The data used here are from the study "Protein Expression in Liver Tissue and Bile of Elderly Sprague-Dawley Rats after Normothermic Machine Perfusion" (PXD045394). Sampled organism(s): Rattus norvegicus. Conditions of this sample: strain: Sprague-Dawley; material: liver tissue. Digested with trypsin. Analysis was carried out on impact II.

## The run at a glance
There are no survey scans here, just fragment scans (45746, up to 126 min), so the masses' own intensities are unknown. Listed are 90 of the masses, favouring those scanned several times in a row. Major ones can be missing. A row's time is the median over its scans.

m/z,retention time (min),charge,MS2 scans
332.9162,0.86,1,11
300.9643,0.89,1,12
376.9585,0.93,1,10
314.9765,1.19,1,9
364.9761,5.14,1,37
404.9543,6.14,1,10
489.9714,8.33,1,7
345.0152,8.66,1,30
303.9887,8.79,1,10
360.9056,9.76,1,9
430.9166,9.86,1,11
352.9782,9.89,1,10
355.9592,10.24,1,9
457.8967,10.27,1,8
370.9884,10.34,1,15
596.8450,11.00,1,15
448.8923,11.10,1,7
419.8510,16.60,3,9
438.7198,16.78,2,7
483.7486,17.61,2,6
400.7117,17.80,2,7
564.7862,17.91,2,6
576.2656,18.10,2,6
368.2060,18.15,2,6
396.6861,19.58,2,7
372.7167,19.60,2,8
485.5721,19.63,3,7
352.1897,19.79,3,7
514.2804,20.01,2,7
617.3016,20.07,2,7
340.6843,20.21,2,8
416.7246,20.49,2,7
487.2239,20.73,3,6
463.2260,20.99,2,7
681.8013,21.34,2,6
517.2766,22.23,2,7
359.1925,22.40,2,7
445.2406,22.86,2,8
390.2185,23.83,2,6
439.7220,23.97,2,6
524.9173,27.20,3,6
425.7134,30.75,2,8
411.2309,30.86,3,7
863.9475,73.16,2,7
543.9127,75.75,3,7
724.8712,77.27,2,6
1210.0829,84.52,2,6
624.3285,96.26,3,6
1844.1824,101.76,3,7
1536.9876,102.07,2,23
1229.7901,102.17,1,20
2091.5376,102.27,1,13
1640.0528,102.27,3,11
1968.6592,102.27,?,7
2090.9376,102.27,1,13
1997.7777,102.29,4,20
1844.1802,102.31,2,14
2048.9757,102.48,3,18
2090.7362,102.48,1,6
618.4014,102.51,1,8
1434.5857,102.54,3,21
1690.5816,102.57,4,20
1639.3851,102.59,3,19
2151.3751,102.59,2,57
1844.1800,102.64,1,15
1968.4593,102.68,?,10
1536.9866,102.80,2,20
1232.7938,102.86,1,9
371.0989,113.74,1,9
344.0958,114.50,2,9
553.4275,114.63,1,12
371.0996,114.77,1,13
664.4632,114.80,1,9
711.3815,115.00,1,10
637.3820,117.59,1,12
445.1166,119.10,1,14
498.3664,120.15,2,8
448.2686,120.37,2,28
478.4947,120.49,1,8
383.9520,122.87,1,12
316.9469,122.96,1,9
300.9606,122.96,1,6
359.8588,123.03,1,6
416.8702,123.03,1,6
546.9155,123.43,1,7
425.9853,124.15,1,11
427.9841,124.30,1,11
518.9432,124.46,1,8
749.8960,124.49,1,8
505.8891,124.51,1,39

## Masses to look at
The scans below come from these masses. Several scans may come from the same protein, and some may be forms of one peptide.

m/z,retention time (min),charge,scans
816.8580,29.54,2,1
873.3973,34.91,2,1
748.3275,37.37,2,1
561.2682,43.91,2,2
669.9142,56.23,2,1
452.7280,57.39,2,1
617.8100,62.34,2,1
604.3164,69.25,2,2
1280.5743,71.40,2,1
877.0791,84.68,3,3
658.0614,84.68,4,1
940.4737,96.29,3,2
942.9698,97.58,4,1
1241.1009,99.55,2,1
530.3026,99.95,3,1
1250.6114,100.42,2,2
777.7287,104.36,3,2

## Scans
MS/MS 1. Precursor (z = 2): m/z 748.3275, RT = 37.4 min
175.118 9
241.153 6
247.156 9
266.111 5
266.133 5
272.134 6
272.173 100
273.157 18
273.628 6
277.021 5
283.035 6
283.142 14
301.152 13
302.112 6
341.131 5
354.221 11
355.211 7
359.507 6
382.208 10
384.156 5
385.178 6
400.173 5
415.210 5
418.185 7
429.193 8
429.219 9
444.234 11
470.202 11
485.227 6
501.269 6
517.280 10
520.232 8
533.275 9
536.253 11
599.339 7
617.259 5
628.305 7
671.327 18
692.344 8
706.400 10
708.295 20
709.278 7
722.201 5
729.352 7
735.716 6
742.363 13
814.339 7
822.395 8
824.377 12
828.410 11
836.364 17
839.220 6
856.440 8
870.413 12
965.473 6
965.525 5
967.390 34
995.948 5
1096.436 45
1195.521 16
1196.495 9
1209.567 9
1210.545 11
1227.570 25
Fragment ions:
175.12 → y1 +R
536.25 → y4 +EMT
708.30 → y6 +GD
836.36 → y7 +Q
967.39 → y8 +M
1096.44 → y9 +E
1195.52 → y10 +V
301.15 → b4
283.14 → b4-H2O
382.21 → b5-H2O
273.16 → a4
Candidate sequences:
  GGSVVEMQGDEMTR (prob. 99%)
Source protein: Isocitrate dehydrogenase [NADP] cytoplasmic (Idh1, P41562)

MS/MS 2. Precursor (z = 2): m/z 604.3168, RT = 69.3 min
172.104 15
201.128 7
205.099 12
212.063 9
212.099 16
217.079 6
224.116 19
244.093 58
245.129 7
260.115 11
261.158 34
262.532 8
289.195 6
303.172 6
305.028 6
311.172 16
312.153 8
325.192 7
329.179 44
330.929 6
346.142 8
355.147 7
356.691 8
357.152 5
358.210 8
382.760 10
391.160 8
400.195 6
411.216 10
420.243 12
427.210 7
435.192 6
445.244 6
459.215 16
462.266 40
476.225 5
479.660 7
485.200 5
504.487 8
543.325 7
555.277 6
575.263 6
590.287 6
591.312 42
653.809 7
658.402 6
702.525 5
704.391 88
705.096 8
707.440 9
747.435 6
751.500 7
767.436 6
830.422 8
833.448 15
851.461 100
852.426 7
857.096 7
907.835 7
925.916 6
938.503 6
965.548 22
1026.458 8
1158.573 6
Fragment ions:
462.27 → y4
591.31 → y5 +E
704.39 → y6 +L
851.46 → y7 +F
244.09 → b3 +GAD
245.13 → y2-NH3
358.21 → y3-NH3
445.24 → y4-NH3
833.45 → y7-H2O
261.16 → internal IF
Candidate sequences:
  GADIFLESLSR (prob. 99%)
Source protein: Glycogen [starch] synthase, liver (Gys2, P17625)

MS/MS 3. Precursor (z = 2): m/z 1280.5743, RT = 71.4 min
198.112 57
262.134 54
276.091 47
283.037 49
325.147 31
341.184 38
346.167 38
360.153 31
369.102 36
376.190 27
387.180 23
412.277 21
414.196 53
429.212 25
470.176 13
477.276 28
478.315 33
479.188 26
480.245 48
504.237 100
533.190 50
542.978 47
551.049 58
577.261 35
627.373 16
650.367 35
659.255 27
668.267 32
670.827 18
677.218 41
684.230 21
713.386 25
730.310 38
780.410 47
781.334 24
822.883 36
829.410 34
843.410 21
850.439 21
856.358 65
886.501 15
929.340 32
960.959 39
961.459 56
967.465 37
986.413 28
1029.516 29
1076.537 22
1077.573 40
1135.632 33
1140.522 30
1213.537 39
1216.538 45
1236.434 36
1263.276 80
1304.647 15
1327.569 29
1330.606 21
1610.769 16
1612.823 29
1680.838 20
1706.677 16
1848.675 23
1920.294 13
Fragment ions:
504.24 → y4
986.41 → y8
1213.54 → y11 +GVA
1327.57 → y13 +GG
477.28 → b4
713.39 → b6 +VH
Candidate sequences:
  VTYLVHDFEEGGGVAMGMYNQDK (prob. 90%)
Source protein: Isocitrate dehydrogenase [NADP] cytoplasmic (Idh1, P41562)

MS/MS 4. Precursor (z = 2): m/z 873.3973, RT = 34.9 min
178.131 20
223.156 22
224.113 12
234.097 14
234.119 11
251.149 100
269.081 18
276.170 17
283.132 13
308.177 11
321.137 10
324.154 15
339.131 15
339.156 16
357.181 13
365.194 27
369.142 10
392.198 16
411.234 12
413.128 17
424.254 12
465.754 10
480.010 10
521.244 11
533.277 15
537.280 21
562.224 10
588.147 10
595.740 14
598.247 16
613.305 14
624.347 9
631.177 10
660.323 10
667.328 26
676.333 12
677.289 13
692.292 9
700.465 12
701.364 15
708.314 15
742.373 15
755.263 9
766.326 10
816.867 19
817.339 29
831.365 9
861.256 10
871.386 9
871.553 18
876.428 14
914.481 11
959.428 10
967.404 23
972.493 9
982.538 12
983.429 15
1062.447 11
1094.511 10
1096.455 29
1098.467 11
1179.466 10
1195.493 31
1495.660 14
Fragment ions:
276.17 → y2 +TR
708.31 → y6
967.40 → y8 +MQ
1096.46 → y9 +E
1195.49 → y10 +V
598.25 → y10 2+
1495.66 → y14
816.87 → y15 2+ +H
251.15 → b2 +IH
308.18 → b3 +G
365.19 → b4 +G
533.28 → b6-H2O
223.16 → a2
Candidate sequences:
  IHGGSVVEMQGDEMTR (prob. 99%)
Source protein: Isocitrate dehydrogenase [NADP] cytoplasmic (Idh1, P41562)

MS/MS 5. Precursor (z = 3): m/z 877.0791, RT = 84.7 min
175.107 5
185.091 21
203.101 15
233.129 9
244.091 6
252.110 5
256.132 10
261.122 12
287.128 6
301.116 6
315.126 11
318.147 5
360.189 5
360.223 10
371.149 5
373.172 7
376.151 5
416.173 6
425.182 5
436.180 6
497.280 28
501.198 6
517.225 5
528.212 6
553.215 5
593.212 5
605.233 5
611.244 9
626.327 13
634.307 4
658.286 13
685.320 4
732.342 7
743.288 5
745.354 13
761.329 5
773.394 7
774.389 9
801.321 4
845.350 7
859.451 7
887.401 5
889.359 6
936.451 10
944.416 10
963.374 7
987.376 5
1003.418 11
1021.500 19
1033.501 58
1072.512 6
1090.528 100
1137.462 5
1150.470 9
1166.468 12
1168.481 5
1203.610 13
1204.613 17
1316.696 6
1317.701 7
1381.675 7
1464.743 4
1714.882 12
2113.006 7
Fragment ions:
360.22 → y3 +NVK
497.28 → y4 +H
626.33 → y5 +E
773.39 → y6 +F
936.45 → y7 +Y
1033.50 → y8 +P
1090.53 → y9 +G
1203.61 → y10 +I
1316.70 → y11 +L
2113.01 → y17
203.10 → b2 +TT
517.23 → b5 +ANE
889.36 → b8 +WGE
1003.42 → b9 +N
1166.47 → b10 +Y
1072.51 → y9-H2O
185.09 → b2-H2O
256.13 → b3-H2O
371.15 → b4-NH3
743.29 → b7-NH3
175.11 → a2
233.13 → internal PY-CO
244.09 → internal NE
252.11 → internal HN
261.12 → internal PY
301.12 → internal GEN
315.13 → internal ANE
416.17 → internal TANE
425.18 → internal NYF
1204.61 → y10 13C
1317.70 → y11 13C
Candidate sequences:
  TTANEWGENYFLIGPYFEHNVK (prob. 99%)
Source protein: Glycogen [starch] synthase, liver (Gys2, P17625)

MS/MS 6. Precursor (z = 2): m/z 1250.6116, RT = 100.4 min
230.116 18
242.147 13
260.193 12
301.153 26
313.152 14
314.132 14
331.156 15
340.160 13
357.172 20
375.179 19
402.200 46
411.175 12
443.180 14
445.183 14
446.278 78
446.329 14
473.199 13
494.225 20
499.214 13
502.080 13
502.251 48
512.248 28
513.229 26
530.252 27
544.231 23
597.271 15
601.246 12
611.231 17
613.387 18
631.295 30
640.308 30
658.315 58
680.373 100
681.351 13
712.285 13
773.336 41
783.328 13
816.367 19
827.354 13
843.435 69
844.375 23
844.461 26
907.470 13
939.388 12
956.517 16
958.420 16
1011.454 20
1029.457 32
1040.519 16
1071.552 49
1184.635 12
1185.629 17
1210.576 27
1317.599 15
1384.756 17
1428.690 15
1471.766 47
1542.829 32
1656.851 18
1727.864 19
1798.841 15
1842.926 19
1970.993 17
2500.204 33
Fragment ions:
260.19 → y2 +LK
446.28 → y3 +W
680.37 → y5 +SF
843.44 → y6 +Y
956.52 → y7 +I
1071.55 → y8 +D
1184.64 → y9 +L
1384.76 → y11 +SL
1471.77 → y12 +S
1542.83 → y13 +A
1656.85 → y14 +N
1842.93 → y16 +DA
1970.99 → y17 +Q
230.12 → b3 +ATG
301.15 → b4 +A
402.20 → b5 +T
530.25 → b6 +Q
658.32 → b7 +Q
773.34 → b8 +D
844.38 → b9 +A
958.42 → b10 +N
1029.46 → b11 +A
512.25 → b6-H2O
513.23 → b6-NH3
640.31 → b7-H2O
827.35 → b9-NH3
1011.45 → b11-H2O
473.20 → internal TQQD
1185.63 → y9 13C
Candidate sequences:
  ATGATQQDANASSLLDIYSFWLK (prob. 99%)
Source protein: Nucleolar and coiled-body phosphoprotein 1 (Nolc1, P41777)

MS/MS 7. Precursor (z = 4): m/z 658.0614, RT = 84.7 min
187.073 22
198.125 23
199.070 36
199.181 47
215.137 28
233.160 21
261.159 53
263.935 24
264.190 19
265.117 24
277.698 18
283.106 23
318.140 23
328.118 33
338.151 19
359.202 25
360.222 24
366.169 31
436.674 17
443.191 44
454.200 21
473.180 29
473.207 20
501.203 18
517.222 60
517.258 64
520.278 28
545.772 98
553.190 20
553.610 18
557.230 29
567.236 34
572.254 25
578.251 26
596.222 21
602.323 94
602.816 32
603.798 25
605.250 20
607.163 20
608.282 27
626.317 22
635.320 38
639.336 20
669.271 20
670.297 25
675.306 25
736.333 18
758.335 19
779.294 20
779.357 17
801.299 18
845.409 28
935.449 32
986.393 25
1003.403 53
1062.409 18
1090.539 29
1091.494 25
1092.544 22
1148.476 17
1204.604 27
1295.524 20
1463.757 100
Same neutral mass as scan 5, at another charge and at about the same time. The peaks in common include that scan's b5, b9, y3, y5 and y9.
Fragment ions:
360.22 → y3 +NVK
626.32 → y5 +EH
517.26 → y8 2+ +PYF
1090.54 → y9 +G
545.77 → y9 2+
602.32 → y10 2+ +I
1463.76 → y12 +FL
935.45 → y15 2+ +ENY
517.22 → b5
1003.40 → b9
986.39 → b9-NH3
1148.48 → b10-H2O
1295.52 → b11-H2O
501.20 → internal ANEW
Candidate sequences:
  TTANEWGENYFLIGPYFEHNVK (prob. 90%)
Source protein: Glycogen [starch] synthase, liver (Gys2, P17625)

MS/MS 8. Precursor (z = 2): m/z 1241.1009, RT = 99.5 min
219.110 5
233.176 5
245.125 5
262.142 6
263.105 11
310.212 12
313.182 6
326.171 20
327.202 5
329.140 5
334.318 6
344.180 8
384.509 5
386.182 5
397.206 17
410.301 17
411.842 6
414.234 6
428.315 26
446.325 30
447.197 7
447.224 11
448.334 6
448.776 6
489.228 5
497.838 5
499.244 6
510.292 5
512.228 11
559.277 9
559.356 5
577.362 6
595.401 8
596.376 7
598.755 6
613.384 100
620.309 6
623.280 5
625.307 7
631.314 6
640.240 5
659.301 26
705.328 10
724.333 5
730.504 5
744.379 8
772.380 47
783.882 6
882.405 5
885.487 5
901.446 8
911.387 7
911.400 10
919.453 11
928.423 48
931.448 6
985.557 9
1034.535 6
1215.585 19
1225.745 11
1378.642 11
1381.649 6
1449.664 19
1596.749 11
Fragment ions:
928.42 → y7
1215.59 → y10 +STV
1378.64 → y11 +Y
1449.66 → y12 +A
1596.75 → y13 +F
310.21 → b3 +IPV
510.29 → b5 +EA
625.31 → b6 +D
772.38 → b7 +F
885.49 → b8 +L
911.40 → y7-NH3
326.17 → internal PVE
397.21 → internal PVEA
447.22 → internal ADFL
659.30 → internal PVEADF
Candidate sequences:
  IPVEADFLFAYSTVPGYYSWR (prob. 90%)
Source protein: Caspase-7 (Casp7, A6JI19)

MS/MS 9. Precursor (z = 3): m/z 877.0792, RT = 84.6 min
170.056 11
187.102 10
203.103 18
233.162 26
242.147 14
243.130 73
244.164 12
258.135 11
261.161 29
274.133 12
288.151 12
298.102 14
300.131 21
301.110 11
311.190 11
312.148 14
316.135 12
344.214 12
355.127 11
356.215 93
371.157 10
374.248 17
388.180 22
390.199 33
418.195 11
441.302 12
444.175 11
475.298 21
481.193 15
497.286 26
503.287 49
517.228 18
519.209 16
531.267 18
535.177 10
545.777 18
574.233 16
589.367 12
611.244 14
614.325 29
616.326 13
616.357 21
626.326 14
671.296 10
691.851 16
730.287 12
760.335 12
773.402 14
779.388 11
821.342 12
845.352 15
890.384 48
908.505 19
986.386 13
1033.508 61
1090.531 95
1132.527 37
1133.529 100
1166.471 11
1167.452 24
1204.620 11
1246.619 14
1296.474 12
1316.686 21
The same precursor as scan 5 and at about the same time. Shared peaks include scan 5's b5, b10, y4, y5, y6, y8, y9 and y11.
Fragment ions:
497.29 → y4
626.33 → y5 +E
773.40 → y6 +F
1033.51 → y8 +PY
1090.53 → y9 +G
545.78 → y9 2+
1316.69 → y11 +LI
203.10 → b2 +TT
388.18 → b4 +AN
517.23 → b5 +E
760.34 → b7 +WG
1166.47 → b10 +ENY
371.16 → b4-NH3
986.39 → b9-NH3
Candidate sequences:
  TTANEWGENYFLIGPYFEHNVK (prob. 99%)
Source protein: Glycogen [starch] synthase, liver (Gys2, P17625)

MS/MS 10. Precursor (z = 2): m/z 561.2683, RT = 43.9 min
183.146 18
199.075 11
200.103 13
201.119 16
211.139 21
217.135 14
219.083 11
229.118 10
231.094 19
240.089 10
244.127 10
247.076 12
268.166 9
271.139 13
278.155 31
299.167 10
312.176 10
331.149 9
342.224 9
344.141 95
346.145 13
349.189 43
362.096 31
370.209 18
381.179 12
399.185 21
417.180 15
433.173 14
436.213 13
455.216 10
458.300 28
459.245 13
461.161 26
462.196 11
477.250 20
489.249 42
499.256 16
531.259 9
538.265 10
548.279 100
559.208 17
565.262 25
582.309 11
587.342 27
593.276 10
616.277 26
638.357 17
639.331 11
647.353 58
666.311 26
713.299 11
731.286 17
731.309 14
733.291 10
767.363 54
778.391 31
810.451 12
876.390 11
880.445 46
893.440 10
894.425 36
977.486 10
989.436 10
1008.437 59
Fragment ions:
278.16 → y2 +MK
349.19 → y3 +A
477.25 → y4 +Q
548.28 → y5 +A
647.35 → y6 +V
778.39 → y7 +M
1008.44 → y9 +DD
229.12 → b2 +ID
344.14 → b3 +D
531.26 → y5-NH3
876.39 → y8-NH3
271.14 → internal AQA
299.17 → internal VAQ
346.15 → internal DMV
370.21 → internal VAQA
417.18 → internal DMVA
Candidate sequences:
  IDDMVAQAMK (prob. 99%)
Source protein: Isocitrate dehydrogenase [NADP] cytoplasmic (Idh1, P41562)

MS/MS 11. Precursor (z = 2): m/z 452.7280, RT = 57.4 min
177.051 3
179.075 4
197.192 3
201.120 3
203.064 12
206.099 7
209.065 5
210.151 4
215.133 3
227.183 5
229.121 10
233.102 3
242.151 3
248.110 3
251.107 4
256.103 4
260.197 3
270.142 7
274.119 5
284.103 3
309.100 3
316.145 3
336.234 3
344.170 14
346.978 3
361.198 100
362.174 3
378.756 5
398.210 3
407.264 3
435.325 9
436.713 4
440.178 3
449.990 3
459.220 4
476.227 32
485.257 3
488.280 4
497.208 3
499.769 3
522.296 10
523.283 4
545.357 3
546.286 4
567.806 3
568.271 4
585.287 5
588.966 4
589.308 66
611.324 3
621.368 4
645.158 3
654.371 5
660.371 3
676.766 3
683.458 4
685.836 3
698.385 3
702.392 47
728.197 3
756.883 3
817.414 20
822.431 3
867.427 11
Fragment ions:
361.20 → y2 +WR
476.23 → y3 +D
589.31 → y4 +L
702.39 → y5 +L
817.41 → y6 +D
203.06 → b2 +SD
316.15 → b3 +L
344.17 → y2-NH3
Candidate sequences:
  SDLLDWR (prob. 98%)
Source protein: Glycogen [starch] synthase, liver (Gys2, P17625)

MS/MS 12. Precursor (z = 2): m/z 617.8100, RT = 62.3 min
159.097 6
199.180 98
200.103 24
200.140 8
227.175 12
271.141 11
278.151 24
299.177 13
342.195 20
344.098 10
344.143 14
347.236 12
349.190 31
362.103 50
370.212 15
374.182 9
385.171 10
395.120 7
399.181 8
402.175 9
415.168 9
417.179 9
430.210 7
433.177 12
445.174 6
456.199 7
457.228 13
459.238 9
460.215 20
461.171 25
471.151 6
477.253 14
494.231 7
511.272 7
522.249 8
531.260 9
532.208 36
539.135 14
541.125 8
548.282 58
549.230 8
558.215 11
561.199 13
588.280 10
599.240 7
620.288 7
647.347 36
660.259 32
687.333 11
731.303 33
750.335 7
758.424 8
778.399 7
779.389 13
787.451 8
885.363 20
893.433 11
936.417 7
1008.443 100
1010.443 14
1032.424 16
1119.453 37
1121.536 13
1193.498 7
Relative to scan 10, the neutral mass is about 113.08 Da heavier. Shared peaks include scan 10's y2, y3, y4, y5, y6, y7 and y9. Shifted by that mass: scan 10's b3 to 457.23 (b4 here).
Fragment ions:
278.15 → y2 +MK
349.19 → y3 +A
477.25 → y4 +Q
548.28 → y5 +A
647.35 → y6 +V
778.40 → y7 +M
893.43 → y8 +D
1008.44 → y9 +D
1121.54 → y10 +I
227.18 → b2 +LI
457.23 → b4 +DD
588.28 → b5 +M
687.33 → b6 +V
459.24 → y4-H2O
460.22 → y4-NH3
531.26 → y5-NH3
199.18 → a2
200.10 → internal AQ
271.14 → internal AQA
344.14 → internal IDD
362.10 → internal DDM
417.18 → internal DMVA
430.21 → internal MVAQ
461.17 → internal DDMV
Candidate sequences:
  LIDDMVAQAMK (prob. 99%)
Source protein: Isocitrate dehydrogenase [NADP] cytoplasmic (Idh1, P41562)

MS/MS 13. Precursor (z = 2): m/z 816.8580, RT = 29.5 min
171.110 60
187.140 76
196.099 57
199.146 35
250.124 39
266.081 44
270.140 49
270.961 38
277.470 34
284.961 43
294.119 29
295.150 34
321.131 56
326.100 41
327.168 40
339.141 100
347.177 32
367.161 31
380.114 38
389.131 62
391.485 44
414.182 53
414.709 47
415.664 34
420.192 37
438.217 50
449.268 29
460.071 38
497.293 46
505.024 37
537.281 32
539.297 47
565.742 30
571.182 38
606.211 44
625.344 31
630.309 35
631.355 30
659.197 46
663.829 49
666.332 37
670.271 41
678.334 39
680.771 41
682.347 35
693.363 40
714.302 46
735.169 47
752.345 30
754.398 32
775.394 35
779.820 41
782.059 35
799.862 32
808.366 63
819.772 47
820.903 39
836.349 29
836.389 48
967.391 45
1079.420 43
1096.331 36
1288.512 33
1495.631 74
Compared with scan 1, the neutral mass is about 137.06 Da heavier. The peaks in common include scan 1's y7 and y8. Moved by the same mass: scan 1's b4 to 438.22 (b5 here).
Fragment ions:
836.35 → y7
967.39 → y8 +M
1495.63 → y14
339.14 → b4
438.22 → b5 +V
537.28 → b6 +V
666.33 → b7 +E
1079.42 → y9-NH3
321.13 → b4-H2O
420.19 → b5-H2O
670.27 → b13-H2O 2+
Candidate sequences:
  HGGSVVEMQGDEMTR (prob. 75%)
Source protein: Isocitrate dehydrogenase [NADP] cytoplasmic (Idh1, P41562), if the peptide is right

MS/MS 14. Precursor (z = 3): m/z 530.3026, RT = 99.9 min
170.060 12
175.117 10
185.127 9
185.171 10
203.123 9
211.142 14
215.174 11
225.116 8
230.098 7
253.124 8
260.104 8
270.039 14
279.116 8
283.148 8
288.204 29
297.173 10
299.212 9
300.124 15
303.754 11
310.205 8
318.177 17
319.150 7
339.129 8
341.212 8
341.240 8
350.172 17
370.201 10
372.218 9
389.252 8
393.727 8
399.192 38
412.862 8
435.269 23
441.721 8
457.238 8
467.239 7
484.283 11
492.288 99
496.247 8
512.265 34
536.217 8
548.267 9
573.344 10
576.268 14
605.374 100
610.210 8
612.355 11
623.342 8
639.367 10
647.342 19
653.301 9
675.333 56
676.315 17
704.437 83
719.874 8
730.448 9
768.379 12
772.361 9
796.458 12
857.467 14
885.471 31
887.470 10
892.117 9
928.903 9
Fragment ions:
175.12 → y1 +R
288.20 → y2 +L
435.27 → y3 +F
492.29 → y4 +G
605.37 → y5 +L
704.44 → y6 +V
399.19 → b4
512.27 → b5 +L
675.33 → b6 +Y
885.47 → b8 +PL
857.47 → a8
211.14 → internal PL
318.18 → internal LGF
576.27 → internal PSDLY
Candidate sequences:
  VPSDLYPLVLGFLR (prob. 99%)
Source protein: Nucleolar and coiled-body phosphoprotein 1 (Nolc1, P41777)

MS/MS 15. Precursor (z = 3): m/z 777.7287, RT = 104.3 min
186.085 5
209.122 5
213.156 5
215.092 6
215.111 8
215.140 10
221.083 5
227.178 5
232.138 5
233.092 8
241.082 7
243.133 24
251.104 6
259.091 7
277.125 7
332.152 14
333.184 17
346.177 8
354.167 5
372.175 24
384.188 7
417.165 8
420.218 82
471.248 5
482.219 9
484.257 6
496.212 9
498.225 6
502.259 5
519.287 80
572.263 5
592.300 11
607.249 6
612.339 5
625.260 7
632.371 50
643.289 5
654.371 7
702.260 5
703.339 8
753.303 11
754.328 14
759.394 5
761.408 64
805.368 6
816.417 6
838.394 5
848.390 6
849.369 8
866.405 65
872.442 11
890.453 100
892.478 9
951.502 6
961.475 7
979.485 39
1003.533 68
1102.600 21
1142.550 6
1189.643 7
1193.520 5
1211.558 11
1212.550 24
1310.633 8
Fragment ions:
232.14 → y2 +GR
333.18 → y3 +T
420.22 → y4 +S
519.29 → y5 +V
632.37 → y6 +L
761.41 → y7 +E
890.45 → y8 +E
1003.53 → y9 +L
1102.60 → y10 +V
1189.64 → y11 +S
496.21 → b4
625.26 → b5 +E
753.30 → b6 +Q
866.41 → b7 +L
979.49 → b8 +L
1142.55 → b9 +Y
215.11 → y2-NH3
502.26 → y5-NH3
872.44 → y8-H2O
607.25 → b5-H2O
848.39 → b7-H2O
849.37 → b7-NH3
961.48 → b8-H2O
1211.56 → b10-H2O
1212.55 → b10-NH3
1310.63 → b11-H2O
241.08 → internal EE-H2O
243.13 → internal LE
259.09 → internal EE
372.18 → internal LEE
Candidate sequences:
  YGFQEQLLYSVLEELVSTGR (prob. 99%)
Source protein: E3 UFM1-protein ligase 1 (Ufl1, B2GV24)

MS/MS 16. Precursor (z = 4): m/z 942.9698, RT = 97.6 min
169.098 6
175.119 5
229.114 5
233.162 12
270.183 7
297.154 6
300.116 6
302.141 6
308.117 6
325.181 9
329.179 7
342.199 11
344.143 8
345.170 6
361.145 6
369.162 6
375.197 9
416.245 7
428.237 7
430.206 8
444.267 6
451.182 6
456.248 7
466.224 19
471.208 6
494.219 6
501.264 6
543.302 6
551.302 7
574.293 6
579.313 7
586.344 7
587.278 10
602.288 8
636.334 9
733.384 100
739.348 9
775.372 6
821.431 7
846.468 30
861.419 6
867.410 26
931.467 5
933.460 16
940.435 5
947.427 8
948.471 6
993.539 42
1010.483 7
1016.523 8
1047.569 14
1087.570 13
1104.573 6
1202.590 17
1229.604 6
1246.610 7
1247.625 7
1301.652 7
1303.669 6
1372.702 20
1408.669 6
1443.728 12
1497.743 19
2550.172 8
Fragment ions:
466.22 → y4
579.31 → y5 +L
636.33 → y6 +G
733.38 → y7 +P
846.47 → y8 +L
993.54 → y9 +F
602.29 → b5
739.35 → b6 +H
867.41 → b7 +Q
1010.48 → b18 2+
2550.17 → b24
1087.57 → y21-H2O 2+
1301.65 → y25-NH3 2+
947.43 → b8-NH3
574.29 → a5
329.18 → internal TGGL
342.20 → internal LDL
587.28 → internal PGLGFD
Candidate sequences:
  TSWNIHQPGEGDVREEALSTGGLDLIFLPGLGFDK (prob. 90%)
Source protein: 5-formyltetrahydrofolate cyclo-ligase (Mthfs, A0ABK0LXC0)

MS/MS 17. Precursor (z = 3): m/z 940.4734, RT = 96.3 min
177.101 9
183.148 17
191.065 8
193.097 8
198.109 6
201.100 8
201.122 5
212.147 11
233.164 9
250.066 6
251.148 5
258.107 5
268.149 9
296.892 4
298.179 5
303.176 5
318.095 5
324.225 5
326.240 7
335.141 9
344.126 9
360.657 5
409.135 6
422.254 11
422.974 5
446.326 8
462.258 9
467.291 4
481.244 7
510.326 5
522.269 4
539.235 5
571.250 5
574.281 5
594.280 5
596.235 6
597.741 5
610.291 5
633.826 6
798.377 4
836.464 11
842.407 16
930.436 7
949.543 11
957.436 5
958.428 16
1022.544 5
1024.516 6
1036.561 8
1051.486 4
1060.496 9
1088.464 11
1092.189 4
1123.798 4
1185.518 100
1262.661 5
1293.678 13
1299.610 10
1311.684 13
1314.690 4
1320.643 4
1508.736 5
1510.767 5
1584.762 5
Fragment ions:
842.41 → y6
957.44 → y7 +D
1088.46 → y8 +M
1185.52 → y9 +P
1508.74 → y12 +PLL
798.38 → y13 2+ +S
326.24 → b3 +VIL
836.46 → b7
949.54 → b8 +L
1036.56 → b9 +S
1311.68 → b12 +STS
1293.68 → b12-H2O
324.23 → internal PLL
344.13 → internal PMD
574.28 → internal PEFLS
Candidate sequences:
  VILHPEFLSSTSPLLPMDYEEFVR (prob. 90%)
Source protein: Glycogen [starch] synthase, liver (Gys2, P17625)

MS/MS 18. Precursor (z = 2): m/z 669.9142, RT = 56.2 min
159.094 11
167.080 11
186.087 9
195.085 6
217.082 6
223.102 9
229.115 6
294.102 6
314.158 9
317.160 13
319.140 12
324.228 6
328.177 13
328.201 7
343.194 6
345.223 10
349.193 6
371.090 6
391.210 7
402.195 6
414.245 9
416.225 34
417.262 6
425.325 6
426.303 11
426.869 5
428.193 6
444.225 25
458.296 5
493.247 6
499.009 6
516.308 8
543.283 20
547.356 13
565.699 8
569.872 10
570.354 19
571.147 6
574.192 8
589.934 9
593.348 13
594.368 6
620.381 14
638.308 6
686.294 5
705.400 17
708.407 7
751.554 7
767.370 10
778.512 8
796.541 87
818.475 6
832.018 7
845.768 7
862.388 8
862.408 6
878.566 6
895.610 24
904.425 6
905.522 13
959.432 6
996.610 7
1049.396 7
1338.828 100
Fragment ions:
345.22 → y3 +IGR
796.54 → y7
895.61 → y8 +V
620.38 → y11 2+ +TGW
444.23 → b4
328.20 → y3-NH3
416.23 → a4
1338.83 → precursor
324.23 → internal PII
159.09 → imm(W)
Candidate sequences:
  VTGWVKPIIIGR (prob. 65%)
Source protein: Isocitrate dehydrogenase [NADP] cytoplasmic (Idh1, P41562), if the peptide is right

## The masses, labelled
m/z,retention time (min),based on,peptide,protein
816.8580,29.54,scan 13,HGGSVVEMQGDEMTR (uncertain),"Idh1, if the peptide is right"
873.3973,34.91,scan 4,IHGGSVVEMQGDEMTR,Idh1
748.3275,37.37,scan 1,GGSVVEMQGDEMTR,Idh1
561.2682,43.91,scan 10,IDDMVAQAMK,Idh1
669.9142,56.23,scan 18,VTGWVKPIIIGR (uncertain),"Idh1, if the peptide is right"
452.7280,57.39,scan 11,SDLLDWR,Gys2
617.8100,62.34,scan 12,LIDDMVAQAMK,Idh1
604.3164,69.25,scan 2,GADIFLESLSR,Gys2
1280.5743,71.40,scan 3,VTYLVHDFEEGGGVAMGMYNQDK,Idh1
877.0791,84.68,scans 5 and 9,TTANEWGENYFLIGPYFEHNVK,Gys2
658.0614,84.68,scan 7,TTANEWGENYFLIGPYFEHNVK,Gys2
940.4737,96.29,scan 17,VILHPEFLSSTSPLLPMDYEEFVR,Gys2
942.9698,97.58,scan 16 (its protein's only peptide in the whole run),TSWNIHQPGEGDVREEALSTGGLDLIFLPGLGFDK,Mthfs (rests on one peptide)
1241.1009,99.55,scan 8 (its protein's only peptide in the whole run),IPVEADFLFAYSTVPGYYSWR,Casp7 (rests on one peptide)
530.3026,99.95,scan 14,VPSDLYPLVLGFLR,Nolc1
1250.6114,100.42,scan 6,ATGATQQDANASSLLDIYSFWLK,Nolc1
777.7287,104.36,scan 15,YGFQEQLLYSVLEELVSTGR,Ufl1

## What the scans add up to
- Scans 1, 3, 4, 10 and 12: 5 peptides of Isocitrate dehydrogenase [NADP] cytoplasmic (Idh1, P41562). These scans cover residues 5-20, 165-187 and 250-260 of its 414 residues. Scans 13 and 18 may belong here too.
- Scans 2, 5, 7, 9, 11 and 17: 4 peptides of Glycogen [starch] synthase, liver (Gys2, P17625). These scans cover residues 54-75, 338-348, 475-498 and 593-599 of its 704 residues.
- Scans 6 and 14: 2 peptides of Nucleolar and coiled-body phosphoprotein 1 (Nolc1, P41777). These scans cover residues 10-23 and 37-59 of its 704 residues.